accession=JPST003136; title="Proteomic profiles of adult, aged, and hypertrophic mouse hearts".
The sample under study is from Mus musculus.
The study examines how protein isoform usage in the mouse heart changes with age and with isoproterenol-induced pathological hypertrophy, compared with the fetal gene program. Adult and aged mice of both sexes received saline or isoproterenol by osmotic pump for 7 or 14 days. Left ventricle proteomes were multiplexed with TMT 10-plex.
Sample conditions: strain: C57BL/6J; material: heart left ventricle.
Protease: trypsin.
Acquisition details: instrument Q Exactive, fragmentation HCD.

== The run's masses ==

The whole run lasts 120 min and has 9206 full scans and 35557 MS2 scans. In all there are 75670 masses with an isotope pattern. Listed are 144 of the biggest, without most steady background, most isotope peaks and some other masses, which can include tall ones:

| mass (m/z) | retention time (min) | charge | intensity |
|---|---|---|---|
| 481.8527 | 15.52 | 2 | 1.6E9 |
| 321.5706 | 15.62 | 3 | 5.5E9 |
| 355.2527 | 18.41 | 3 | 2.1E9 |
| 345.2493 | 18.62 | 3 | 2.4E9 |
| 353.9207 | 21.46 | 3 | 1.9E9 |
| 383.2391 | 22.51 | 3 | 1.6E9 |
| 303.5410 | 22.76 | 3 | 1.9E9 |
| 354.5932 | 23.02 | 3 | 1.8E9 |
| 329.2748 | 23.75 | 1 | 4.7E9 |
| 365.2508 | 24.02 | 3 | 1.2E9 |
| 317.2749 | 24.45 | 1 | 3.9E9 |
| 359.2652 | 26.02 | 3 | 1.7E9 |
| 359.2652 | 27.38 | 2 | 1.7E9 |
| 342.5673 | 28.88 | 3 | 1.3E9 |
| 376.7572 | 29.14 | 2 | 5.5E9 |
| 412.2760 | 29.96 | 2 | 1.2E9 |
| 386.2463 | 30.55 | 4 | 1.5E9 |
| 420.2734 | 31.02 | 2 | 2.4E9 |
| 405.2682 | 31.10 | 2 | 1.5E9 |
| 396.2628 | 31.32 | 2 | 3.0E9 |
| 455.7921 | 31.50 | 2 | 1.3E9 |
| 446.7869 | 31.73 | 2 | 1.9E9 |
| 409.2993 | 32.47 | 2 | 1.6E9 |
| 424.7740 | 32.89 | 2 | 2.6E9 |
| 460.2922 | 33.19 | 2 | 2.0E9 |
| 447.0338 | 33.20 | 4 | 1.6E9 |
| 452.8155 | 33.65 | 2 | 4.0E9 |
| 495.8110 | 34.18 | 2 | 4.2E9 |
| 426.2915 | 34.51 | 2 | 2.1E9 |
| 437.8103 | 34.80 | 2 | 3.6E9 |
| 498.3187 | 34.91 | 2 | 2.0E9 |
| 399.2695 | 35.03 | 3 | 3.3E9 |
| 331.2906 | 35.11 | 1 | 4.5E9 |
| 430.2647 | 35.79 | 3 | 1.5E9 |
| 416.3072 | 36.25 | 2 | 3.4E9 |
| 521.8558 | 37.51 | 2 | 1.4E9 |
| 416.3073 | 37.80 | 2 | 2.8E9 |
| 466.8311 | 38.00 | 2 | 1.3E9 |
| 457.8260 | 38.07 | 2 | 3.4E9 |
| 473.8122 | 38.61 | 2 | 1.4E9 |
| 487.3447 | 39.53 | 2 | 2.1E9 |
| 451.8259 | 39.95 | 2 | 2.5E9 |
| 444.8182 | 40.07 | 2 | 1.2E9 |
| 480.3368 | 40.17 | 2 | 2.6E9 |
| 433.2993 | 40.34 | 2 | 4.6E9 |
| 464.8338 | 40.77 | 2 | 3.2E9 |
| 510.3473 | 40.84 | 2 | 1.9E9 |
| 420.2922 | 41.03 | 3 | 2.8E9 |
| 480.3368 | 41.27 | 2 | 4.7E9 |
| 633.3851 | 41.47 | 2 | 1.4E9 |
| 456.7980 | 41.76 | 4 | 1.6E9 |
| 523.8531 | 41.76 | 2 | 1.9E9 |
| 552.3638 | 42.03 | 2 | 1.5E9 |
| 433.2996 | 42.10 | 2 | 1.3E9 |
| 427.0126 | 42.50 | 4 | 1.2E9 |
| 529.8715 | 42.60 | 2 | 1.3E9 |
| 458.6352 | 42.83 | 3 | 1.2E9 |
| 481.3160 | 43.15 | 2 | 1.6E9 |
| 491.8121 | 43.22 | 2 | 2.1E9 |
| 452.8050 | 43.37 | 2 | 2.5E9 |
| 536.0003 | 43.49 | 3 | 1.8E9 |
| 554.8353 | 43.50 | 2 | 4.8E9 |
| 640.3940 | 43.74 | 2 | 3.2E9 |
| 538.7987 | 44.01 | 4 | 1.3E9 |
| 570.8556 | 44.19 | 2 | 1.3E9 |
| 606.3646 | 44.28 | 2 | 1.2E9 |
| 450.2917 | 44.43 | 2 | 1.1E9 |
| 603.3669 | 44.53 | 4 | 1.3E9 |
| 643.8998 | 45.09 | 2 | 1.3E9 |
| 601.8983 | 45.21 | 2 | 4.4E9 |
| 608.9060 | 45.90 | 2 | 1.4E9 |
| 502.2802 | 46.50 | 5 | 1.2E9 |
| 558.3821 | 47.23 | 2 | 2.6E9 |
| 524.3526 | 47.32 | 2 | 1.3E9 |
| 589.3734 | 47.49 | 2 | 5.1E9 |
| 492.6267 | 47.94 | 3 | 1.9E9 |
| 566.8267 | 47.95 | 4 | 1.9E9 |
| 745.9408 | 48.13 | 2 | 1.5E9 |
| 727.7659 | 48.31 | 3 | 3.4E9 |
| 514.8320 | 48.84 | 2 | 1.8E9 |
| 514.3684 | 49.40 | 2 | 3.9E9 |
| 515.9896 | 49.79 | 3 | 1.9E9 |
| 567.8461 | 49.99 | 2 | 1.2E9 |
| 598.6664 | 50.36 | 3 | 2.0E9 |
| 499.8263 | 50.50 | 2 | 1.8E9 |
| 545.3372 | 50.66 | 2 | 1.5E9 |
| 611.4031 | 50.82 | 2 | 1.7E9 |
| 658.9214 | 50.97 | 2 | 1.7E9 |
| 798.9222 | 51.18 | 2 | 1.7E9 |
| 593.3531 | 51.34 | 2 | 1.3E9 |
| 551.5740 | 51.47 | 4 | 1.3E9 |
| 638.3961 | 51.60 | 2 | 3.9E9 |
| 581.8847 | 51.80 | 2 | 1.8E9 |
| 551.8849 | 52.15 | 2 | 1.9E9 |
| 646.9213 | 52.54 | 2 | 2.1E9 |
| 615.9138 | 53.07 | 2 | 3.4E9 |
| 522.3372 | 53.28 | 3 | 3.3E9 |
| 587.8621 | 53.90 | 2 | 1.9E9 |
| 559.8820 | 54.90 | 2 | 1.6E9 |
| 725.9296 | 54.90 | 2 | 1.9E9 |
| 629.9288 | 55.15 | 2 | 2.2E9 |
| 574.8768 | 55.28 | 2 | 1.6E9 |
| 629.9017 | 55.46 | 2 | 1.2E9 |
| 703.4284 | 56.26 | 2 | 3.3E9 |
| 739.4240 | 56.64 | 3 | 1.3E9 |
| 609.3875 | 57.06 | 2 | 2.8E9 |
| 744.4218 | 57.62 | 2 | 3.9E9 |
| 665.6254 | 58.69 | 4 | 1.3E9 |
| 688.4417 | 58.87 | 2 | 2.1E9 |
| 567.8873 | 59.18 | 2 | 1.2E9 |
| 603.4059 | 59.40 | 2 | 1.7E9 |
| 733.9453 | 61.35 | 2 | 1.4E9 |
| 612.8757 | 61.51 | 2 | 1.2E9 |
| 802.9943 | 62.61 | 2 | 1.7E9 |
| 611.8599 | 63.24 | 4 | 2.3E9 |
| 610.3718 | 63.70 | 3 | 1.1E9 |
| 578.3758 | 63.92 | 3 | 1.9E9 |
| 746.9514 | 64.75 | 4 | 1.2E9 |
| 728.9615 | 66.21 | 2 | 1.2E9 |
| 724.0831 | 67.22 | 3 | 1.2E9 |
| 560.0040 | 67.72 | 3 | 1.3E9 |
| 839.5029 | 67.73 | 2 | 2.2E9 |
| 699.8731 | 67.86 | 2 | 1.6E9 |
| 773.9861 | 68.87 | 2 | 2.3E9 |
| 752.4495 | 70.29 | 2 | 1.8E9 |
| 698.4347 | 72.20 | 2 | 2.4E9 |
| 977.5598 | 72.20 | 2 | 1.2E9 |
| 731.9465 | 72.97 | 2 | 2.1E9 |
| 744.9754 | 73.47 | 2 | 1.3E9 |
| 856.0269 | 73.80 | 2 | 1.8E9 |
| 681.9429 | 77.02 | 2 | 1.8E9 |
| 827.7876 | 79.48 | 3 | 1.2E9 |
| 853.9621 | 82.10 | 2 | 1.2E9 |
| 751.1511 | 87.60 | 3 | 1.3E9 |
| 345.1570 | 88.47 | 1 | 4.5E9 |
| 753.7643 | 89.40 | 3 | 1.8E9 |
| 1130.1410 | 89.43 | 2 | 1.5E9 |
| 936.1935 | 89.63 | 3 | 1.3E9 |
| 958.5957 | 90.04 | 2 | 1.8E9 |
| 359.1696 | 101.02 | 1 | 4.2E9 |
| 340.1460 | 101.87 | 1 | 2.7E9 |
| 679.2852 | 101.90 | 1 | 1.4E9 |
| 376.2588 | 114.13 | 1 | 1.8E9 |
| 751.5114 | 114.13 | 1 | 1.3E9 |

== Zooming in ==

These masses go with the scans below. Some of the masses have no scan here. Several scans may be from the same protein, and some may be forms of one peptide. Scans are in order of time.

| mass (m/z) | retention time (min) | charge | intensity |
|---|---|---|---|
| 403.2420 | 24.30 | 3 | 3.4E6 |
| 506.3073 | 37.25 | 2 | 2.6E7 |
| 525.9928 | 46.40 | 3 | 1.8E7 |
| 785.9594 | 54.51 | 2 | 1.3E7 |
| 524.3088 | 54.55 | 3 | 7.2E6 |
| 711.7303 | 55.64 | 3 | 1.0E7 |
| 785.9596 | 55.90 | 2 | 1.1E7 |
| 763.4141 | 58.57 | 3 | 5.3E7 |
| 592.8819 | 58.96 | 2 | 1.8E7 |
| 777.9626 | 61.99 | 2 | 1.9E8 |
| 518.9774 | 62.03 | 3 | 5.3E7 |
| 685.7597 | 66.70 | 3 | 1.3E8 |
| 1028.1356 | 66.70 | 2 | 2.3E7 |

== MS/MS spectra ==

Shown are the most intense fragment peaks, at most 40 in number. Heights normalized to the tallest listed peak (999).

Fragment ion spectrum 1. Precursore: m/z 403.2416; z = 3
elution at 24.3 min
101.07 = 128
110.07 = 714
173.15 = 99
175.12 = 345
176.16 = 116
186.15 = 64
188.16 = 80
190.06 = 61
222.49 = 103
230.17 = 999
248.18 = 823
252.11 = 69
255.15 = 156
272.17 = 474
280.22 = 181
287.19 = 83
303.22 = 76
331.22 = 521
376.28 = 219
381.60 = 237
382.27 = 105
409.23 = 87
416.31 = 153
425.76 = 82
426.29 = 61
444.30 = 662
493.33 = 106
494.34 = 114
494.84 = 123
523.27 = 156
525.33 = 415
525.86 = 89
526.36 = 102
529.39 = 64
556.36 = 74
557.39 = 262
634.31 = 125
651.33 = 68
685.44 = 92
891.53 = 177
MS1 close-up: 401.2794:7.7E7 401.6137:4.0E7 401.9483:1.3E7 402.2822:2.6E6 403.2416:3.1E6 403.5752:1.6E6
Call: (tmt)-TLLQNHPR
Certainty: 99%
Protein: Carnitine O-acetyltransferase (Crat, P47934)
Ions assigned:
| m/z | ion |
|---|---|
| 230.17 | whole tag |
| 110.07 | imm H |
| 444.30 | b2 |
| 331.22 | b1 |
| 272.17 | y2 |
| 175.12 | y1 |
| 557.39 | b3 |
| 255.15 | y2-NH3 |
| 523.27 | y4 |
| 416.31 | a2 |
| 101.07 | imm Q |
| 634.31 | y5-NH3 |
| 685.44 | b4 |
| 409.23 | y3 |
| 303.22 | a1 |
| 252.11 | internal NH |
| 651.33 | y5 |
| 529.39 | a3 |
| 426.29 | b2-H2O |

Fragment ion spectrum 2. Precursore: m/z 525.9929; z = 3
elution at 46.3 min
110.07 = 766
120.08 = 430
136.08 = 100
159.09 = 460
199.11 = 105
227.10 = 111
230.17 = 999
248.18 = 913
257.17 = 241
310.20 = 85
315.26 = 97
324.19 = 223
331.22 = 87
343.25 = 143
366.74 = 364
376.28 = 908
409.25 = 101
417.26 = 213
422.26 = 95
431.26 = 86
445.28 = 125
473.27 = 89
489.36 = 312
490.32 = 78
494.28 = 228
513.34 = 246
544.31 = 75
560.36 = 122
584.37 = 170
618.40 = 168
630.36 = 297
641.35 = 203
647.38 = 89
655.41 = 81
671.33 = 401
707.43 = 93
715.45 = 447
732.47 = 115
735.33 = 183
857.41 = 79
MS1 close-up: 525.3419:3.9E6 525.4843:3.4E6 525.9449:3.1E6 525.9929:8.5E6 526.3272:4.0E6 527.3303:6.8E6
Call: (tmt)-RFNITPEIK(tmt)
Certainty: 99%
Protein: Carnitine O-acetyltransferase (Crat, P47934)
Ions assigned:
| m/z | ion |
|---|---|
| 230.17 | whole tag |
| 376.28 | y1 |
| 715.45 | y4 |
| 120.08 | imm F |
| 489.36 | y2 |
| 630.36 | b3-NH3 |
| 324.19 | b3^2 |
| 618.40 | y3 |
| 422.26 | b5-H2O^2 |
| 647.38 | b3 |
| 431.26 | b5^2 |
| 544.31 | b7^2 |

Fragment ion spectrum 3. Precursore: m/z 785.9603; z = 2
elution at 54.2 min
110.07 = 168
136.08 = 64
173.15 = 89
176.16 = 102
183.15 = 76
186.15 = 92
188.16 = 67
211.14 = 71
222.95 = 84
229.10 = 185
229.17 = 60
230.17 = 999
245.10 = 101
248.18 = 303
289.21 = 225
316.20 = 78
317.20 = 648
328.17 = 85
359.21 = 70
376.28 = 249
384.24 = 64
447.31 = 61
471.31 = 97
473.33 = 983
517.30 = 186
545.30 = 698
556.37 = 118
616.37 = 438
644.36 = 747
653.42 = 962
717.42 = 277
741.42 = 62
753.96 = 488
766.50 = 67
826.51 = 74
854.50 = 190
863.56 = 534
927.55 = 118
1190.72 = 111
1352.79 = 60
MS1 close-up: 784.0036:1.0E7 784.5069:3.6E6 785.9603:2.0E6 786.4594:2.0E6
Call: (tmt)-SPMVPLPM(ox)PK(tmt)
Certainty: 99%
Protein: Carnitine O-acetyltransferase (Crat, P47934)
Ions assigned:
| m/z | ion |
|---|---|
| 230.17 | whole tag |
| 473.33 | y2 |
| 653.42 | y4-CH4SO |
| 644.36 | b4 |
| 545.30 | b3 |
| 317.20 | b1 |
| 863.56 | y6-CH4SO |
| 753.96 | prec-CH4SO^2 |
| 616.37 | a4 |
| 717.42 | y4 |
| 376.28 | y1 |
| 289.21 | a1 |
| 854.50 | b6 |
| 517.30 | a3 |
| 229.10 | internal PM |
| 556.37 | y3-CH4SO |
| 927.55 | y6 |
| 1190.72 | y9-CH4SO |
| 245.10 | internal PM(ox) |
| 328.17 | internal PMV |
| 183.15 | internal PL-CO |
| 826.51 | a6 |
| 211.14 | internal PL |
| 766.50 | y5-CH4SO |
| 741.42 | b5 |

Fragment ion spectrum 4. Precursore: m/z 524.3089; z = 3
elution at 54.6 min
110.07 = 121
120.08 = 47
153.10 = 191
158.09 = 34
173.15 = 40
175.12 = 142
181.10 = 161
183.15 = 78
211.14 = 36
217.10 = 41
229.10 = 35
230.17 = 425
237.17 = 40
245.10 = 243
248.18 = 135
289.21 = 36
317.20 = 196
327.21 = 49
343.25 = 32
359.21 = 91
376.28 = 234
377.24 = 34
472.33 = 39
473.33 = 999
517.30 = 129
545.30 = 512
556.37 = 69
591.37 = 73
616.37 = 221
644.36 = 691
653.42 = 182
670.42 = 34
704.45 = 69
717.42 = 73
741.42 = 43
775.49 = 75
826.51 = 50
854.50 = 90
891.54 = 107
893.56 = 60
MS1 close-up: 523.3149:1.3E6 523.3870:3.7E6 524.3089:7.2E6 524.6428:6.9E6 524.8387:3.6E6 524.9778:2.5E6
The same neutral mass as scan 3, in a different charge state and at about the same time. The peaks in common include scan 3's b1, b3, b4, b5, b6, y1, y2 and y4.
Call: (tmt)-SPMVPLPM(ox)PK(tmt)
Certainty: 99%
Protein: Carnitine O-acetyltransferase (Crat, P47934)
Ions assigned:
| m/z | ion |
|---|---|
| 473.33 | y2 |
| 644.36 | b4 |
| 545.30 | b3 |
| 230.17 | whole tag |
| 245.10 | internal PM(ox) |
| 376.28 | y1 |
| 616.37 | a4 |
| 317.20 | b1 |
| 653.42 | y4-CH4SO |
| 517.30 | a3 |
| 359.21 | y4^2 |
| 854.50 | b6 |
| 183.15 | internal PL-CO |
| 717.42 | y4 |
| 556.37 | y3-CH4SO |
| 826.51 | a6 |
| 327.21 | y4-CH4SO^2 |
| 741.42 | b5 |
| 217.10 | internal PM(ox)-CO |
| 237.17 | y2^2 |
| 211.14 | internal PL |
| 289.21 | a1 |
| 229.10 | internal PM |

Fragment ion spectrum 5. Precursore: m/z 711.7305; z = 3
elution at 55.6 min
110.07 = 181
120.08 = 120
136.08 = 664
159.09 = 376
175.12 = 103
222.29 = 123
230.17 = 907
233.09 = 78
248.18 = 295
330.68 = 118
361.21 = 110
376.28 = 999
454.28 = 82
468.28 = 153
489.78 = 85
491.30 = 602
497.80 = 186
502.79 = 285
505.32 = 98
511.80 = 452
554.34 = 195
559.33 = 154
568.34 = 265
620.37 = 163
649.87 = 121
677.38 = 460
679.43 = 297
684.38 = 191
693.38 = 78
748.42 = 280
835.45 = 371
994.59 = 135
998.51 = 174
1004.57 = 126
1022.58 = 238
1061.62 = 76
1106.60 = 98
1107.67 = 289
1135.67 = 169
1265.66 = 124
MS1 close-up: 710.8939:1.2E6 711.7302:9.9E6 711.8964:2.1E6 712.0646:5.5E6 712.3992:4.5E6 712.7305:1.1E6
Call: (tmt)-RLYATTSLYSAWDK(tmt)
Certainty: 99%
Protein: Methanethiol oxidase (Selenbp1, P17563)
Ions assigned:
| m/z | ion |
|---|---|
| 376.28 | y1 |
| 230.17 | whole tag |
| 136.08 | imm Y |
| 491.30 | y2 |
| 677.38 | y3 |
| 511.80 | b7^2 |
| 159.09 | imm W |
| 835.45 | y5 |
| 1107.67 | a8 |
| 502.79 | b7-H2O^2 |
| 748.42 | y4 |
| 568.34 | b8^2 |
| 1022.58 | b7 |
| 684.38 | b10-H2O^2 |
| 998.51 | y6 |
| 1135.67 | b8 |
| 559.33 | b8-H2O^2 |
| 468.28 | b6^2 |
| 994.59 | a7 |
| 1004.57 | b7-H2O |
| 649.87 | b9^2 |
| 330.68 | y3-NH3^2 |
| 693.38 | b10^2 |

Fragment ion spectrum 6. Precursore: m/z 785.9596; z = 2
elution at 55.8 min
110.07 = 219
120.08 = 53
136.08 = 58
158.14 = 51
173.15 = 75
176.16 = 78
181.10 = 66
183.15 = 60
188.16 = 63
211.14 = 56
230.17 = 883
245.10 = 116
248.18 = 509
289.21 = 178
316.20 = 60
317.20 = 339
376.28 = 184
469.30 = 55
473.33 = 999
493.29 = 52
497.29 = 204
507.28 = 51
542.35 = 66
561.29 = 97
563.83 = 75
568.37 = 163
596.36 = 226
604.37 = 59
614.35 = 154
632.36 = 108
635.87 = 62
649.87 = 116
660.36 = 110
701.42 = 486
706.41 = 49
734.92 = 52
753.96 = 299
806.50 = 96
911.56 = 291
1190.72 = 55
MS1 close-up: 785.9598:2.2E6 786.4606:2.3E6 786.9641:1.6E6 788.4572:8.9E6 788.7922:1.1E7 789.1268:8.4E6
Same neutral mass as scan 4, in a different charge state. A modification may sit on another residue here, which would move the fragments between the two sites. Recurring here: scan 4's b1, y1 and y2.
Call: (tmt)-SPM(ox)VPLPMPK(tmt)
Certainty: 99%
Protein: Carnitine O-acetyltransferase (Crat, P47934)
Ions assigned:
| m/z | ion |
|---|---|
| 473.33 | y2 |
| 230.17 | whole tag |
| 701.42 | y4 |
| 317.20 | b1 |
| 753.96 | prec-CH4SO^2 |
| 911.56 | y6 |
| 596.36 | b4-CH4SO |
| 497.29 | b3-CH4SO |
| 376.28 | y1 |
| 289.21 | a1 |
| 660.36 | b4 |
| 632.36 | a4 |
| 561.29 | b3 |
| 806.50 | b6-CH4SO |
| 604.37 | y3 |
| 1190.72 | y9-CH4SO |

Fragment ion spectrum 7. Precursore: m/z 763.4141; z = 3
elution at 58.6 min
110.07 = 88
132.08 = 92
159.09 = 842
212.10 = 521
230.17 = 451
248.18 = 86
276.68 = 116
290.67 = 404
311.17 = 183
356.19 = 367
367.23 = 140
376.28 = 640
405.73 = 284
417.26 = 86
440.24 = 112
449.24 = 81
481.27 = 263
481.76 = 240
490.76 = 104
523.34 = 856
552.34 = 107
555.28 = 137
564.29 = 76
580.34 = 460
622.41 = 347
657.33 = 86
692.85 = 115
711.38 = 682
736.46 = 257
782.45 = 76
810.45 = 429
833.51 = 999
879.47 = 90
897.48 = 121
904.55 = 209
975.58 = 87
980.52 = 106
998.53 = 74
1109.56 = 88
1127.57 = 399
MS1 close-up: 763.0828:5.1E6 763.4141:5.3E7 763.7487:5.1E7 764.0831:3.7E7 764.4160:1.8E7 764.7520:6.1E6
Call: (tmt)-HNVMVSTEWAAPNVFK(tmt)
Certainty: 99%
Protein: Methanethiol oxidase (Selenbp1, P17563) (or a close relative)
Ions assigned:
| m/z | ion |
|---|---|
| 833.51 | y5 |
| 523.34 | y2 |
| 159.09 | imm W |
| 711.38 | b4 |
| 376.28 | y1 |
| 212.10 | internal PN |
| 580.34 | b3 |
| 230.17 | whole tag |
| 810.45 | b5 |
| 290.67 | b3^2 |
| 1127.57 | b8 |
| 356.19 | b4^2 |
| 622.41 | y3 |
| 405.73 | b5^2 |
| 481.27 | b2 |
| 736.46 | y4 |
| 904.55 | y6 |
| 311.17 | internal PNV |
| 367.23 | b1 |
| 555.28 | b8-H2O^2 |
| 897.48 | b6 |
| 692.85 | b10^2 |
| 440.24 | b6-H2O^2 |
| 552.34 | a3 |
| 980.52 | b7-H2O |
| 490.76 | b7-H2O^2 |
| 879.47 | b6-H2O |
| 110.07 | imm H |
| 1109.56 | b8-H2O |
| 975.58 | y7 |
| 417.26 | y5^2 |
| 657.33 | b9^2 |
| 449.24 | b6^2 |
| 782.45 | a5 |
| 564.29 | b8^2 |
| 998.53 | b7 |

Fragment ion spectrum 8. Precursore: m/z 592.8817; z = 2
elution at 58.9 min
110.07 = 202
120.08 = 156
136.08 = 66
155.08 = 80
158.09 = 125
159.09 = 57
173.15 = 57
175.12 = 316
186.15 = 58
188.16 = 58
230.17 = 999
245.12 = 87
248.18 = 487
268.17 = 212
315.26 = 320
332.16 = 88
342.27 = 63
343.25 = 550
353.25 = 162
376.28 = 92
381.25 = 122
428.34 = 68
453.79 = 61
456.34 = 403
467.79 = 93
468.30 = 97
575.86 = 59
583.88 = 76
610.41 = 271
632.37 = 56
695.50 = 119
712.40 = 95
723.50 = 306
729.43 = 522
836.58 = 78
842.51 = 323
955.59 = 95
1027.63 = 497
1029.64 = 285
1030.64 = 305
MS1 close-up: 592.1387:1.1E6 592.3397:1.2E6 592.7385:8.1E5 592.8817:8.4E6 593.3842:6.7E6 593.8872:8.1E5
Call: (tmt)-ILPGLISSR
Certainty: 99%
Protein: Methanethiol oxidase (Selenbp1, P17563) (or a close relative)
Ions assigned:
| m/z | ion |
|---|---|
| 230.17 | whole tag |
| 343.25 | b1 |
| 729.43 | y7 |
| 456.34 | b2 |
| 842.51 | y8 |
| 315.26 | a1 |
| 175.12 | y1 |
| 723.50 | b5 |
| 610.41 | b4 |
| 268.17 | internal LPG |
| 158.09 | y1-NH3 |
| 381.25 | internal LPGL |
| 695.50 | a5 |
| 712.40 | y7-NH3 |
| 332.16 | y3-NH3 |
| 245.12 | y2-NH3 |
| 155.08 | internal PG |
| 836.58 | b6 |
| 583.88 | prec-H2O^2 |
| 428.34 | a2 |
| 632.37 | y6 |

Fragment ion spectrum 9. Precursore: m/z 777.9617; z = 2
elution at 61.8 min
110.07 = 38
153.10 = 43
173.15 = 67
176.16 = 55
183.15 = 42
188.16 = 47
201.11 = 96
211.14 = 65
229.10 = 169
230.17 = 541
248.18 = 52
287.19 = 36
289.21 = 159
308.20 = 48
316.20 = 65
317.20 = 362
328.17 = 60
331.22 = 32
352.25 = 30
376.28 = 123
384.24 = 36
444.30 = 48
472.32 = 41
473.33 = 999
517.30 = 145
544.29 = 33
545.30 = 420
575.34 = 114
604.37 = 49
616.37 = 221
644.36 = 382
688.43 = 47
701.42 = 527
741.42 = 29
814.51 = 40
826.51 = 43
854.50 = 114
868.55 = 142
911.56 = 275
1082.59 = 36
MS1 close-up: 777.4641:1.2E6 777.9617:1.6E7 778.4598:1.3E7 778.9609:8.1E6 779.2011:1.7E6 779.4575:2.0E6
Against scan 6, this peptide measures about 16.00 Da lighter. The peaks in common include scan 6's b1, y1, y2, y3, y4 and y6. Moved by the same mass: scan 6's b3 to 545.30, b4 to 644.36.
Call: (tmt)-SPMVPLPMPK(tmt)
Certainty: 99%
Protein: Carnitine O-acetyltransferase (Crat, P47934)
Ions assigned:
| m/z | ion |
|---|---|
| 473.33 | y2 |
| 230.17 | whole tag |
| 701.42 | y4 |
| 545.30 | b3 |
| 644.36 | b4 |
| 317.20 | b1 |
| 911.56 | y6 |
| 616.37 | a4 |
| 229.10 | internal PM |
| 289.21 | a1 |
| 517.30 | a3 |
| 376.28 | y1 |
| 854.50 | b6 |
| 201.11 | internal PM-CO |
| 211.14 | internal PL |
| 328.17 | internal PMV |
| 604.37 | y3 |
| 308.20 | internal PLP |
| 826.51 | a6 |
| 183.15 | internal PL-CO |
| 814.51 | y5 |
| 1082.59 | b8 |
| 741.42 | b5 |

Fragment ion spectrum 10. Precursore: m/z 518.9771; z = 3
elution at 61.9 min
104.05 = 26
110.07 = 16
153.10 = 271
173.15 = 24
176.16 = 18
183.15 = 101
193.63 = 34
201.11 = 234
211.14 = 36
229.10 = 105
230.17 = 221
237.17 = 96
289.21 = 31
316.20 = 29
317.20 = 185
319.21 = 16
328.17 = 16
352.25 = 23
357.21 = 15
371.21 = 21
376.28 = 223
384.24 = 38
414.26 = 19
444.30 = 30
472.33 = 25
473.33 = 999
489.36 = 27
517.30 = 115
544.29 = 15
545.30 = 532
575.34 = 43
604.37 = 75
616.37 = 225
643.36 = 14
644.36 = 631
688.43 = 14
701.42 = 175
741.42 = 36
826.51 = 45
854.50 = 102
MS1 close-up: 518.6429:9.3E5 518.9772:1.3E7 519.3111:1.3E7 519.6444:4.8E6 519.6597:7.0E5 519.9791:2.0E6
The same neutral mass as scan 9, at another charge and at about the same time. The peaks in common include that scan's b3, b4, b5, b6, y1, y2, y3 and y4.
Call: (tmt)-SPMVPLPMPK(tmt)
Certainty: 99%
Protein: Carnitine O-acetyltransferase (Crat, P47934)
Ions assigned:
| m/z | ion |
|---|---|
| 473.33 | y2 |
| 644.36 | b4 |
| 545.30 | b3 |
| 201.11 | internal PM-CO |
| 616.37 | a4 |
| 376.28 | y1 |
| 230.17 | whole tag |
| 317.20 | b1 |
| 701.42 | y4 |
| 517.30 | a3 |
| 229.10 | internal PM |
| 854.50 | b6 |
| 183.15 | internal PL-CO |
| 237.17 | y2^2 |
| 604.37 | y3 |
| 826.51 | a6 |
| 741.42 | b5 |
| 211.14 | internal PL |
| 289.21 | a1 |
| 104.05 | imm M |
| 414.26 | b2 |
| 328.17 | internal PMV |

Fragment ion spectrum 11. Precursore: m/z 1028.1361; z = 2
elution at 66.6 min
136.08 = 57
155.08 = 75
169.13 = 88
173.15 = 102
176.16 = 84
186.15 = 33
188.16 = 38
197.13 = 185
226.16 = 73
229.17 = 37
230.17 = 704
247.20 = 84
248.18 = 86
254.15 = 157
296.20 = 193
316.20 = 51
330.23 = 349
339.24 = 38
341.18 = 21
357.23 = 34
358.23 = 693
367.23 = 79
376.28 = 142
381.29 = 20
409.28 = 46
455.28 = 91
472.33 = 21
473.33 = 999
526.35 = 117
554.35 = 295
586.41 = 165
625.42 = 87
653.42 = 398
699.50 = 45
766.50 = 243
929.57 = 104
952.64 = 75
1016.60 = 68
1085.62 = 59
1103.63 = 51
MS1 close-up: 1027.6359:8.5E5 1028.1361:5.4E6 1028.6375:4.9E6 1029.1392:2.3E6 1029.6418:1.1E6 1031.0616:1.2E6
Call: (tmt)-QPVVIYSSPGVILPK(tmt)
Certainty: 99%
Protein: Carnitine O-acetyltransferase (Crat, P47934)
Ions assigned:
| m/z | ion |
|---|---|
| 473.33 | y2 |
| 230.17 | whole tag |
| 358.23 | b1 |
| 653.42 | b4 |
| 330.23 | a1 |
| 554.35 | b3 |
| 766.50 | b5 |
| 296.20 | internal PVV |
| 197.13 | internal PV |
| 586.41 | y3 |
| 254.15 | internal PGV |
| 376.28 | y1 |
| 526.35 | a3 |
| 929.57 | b6 |
| 455.28 | b2 |
| 169.13 | internal PV-CO |
| 625.42 | a4 |
| 367.23 | internal PGVI |
| 155.08 | internal PG |
| 952.64 | y7 |
| 1016.60 | b7 |
| 1085.62 | b8-H2O |
| 136.08 | imm Y |
| 1103.63 | b8 |
| 409.28 | internal PVVI |
| 699.50 | y4 |
| 341.18 | internal SPGV |

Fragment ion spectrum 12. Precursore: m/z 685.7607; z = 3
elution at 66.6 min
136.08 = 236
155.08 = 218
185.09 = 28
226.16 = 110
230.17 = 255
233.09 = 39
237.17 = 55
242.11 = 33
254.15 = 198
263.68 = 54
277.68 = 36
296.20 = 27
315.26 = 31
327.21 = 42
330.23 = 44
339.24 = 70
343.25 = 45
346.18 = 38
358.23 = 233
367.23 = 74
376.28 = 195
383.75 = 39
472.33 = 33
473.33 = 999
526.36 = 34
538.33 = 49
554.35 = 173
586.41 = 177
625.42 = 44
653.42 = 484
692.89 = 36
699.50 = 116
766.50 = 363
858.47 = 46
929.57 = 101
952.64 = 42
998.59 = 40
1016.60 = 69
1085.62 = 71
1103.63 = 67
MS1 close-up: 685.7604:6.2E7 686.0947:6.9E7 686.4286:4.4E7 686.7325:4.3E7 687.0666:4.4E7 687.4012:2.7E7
Same neutral mass as scan 11, in a different charge state and at about the same time. Shared peaks include scan 11's b6, b7, b8, y1, y2, y3, y4 and y7.
Call: (tmt)-QPVVIYSSPGVILPK(tmt)
Certainty: 99%
Protein: Carnitine O-acetyltransferase (Crat, P47934)
Ions assigned:
| m/z | ion |
|---|---|
| 473.33 | y2 |
| 653.42 | b4 |
| 766.50 | b5 |
| 230.17 | whole tag |
| 136.08 | imm Y |
| 358.23 | b1 |
| 155.08 | internal PG |
| 254.15 | internal PGV |
| 376.28 | y1 |
| 586.41 | y3 |
| 554.35 | b3 |
| 699.50 | y4 |
| 929.57 | b6 |
| 367.23 | internal PGVI |
| 1085.62 | b8-H2O |
| 1016.60 | b7 |
| 1103.63 | b8 |
| 237.17 | y2^2 |
| 625.42 | a4 |
| 330.23 | a1 |
| 952.64 | y7 |
| 998.59 | b7-H2O |
| 526.36 | a3 |
| 242.11 | internal SPG |
| 185.09 | internal SP |
| 296.20 | internal PVV |

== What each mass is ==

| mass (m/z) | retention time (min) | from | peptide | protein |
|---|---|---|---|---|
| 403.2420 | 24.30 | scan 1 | (tmt)-TLLQNHPR | Crat |
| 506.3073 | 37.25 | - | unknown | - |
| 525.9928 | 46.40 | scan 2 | (tmt)-RFNITPEIK(tmt) | Crat |
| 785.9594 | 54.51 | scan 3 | (tmt)-SPMVPLPM(ox)PK(tmt) | Crat |
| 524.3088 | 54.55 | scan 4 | (tmt)-SPMVPLPM(ox)PK(tmt) | Crat |
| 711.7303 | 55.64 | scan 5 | (tmt)-RLYATTSLYSAWDK(tmt) | Selenbp1 |
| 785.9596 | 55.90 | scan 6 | (tmt)-SPM(ox)VPLPMPK(tmt) | Crat |
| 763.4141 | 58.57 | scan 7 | (tmt)-HNVMVSTEWAAPNVFK(tmt) | Selenbp1 (or a close relative) |
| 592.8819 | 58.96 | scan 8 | (tmt)-ILPGLISSR | Selenbp1 (or a close relative) |
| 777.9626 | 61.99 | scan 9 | (tmt)-SPMVPLPMPK(tmt) | Crat |
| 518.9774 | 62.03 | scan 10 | (tmt)-SPMVPLPMPK(tmt) | Crat |
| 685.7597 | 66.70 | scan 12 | (tmt)-QPVVIYSSPGVILPK(tmt) | Crat |
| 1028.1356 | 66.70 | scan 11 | (tmt)-QPVVIYSSPGVILPK(tmt) | Crat |

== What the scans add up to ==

- Scans 1, 2, 3, 4, 6, 9, 10, 11 and 12: 4 peptides of Carnitine O-acetyltransferase (Crat, P47934). These scans cover residues 112-126, 370-379, 382-390 and 616-623 of its 626 residues.
- Scans 5, 7 and 8: 3 peptides of Methanethiol oxidase (Selenbp1, P17563). These scans cover residues 95-103, 196-211 and 398-411 of its 472 residues. 2 of the peptides could also come from a close relative.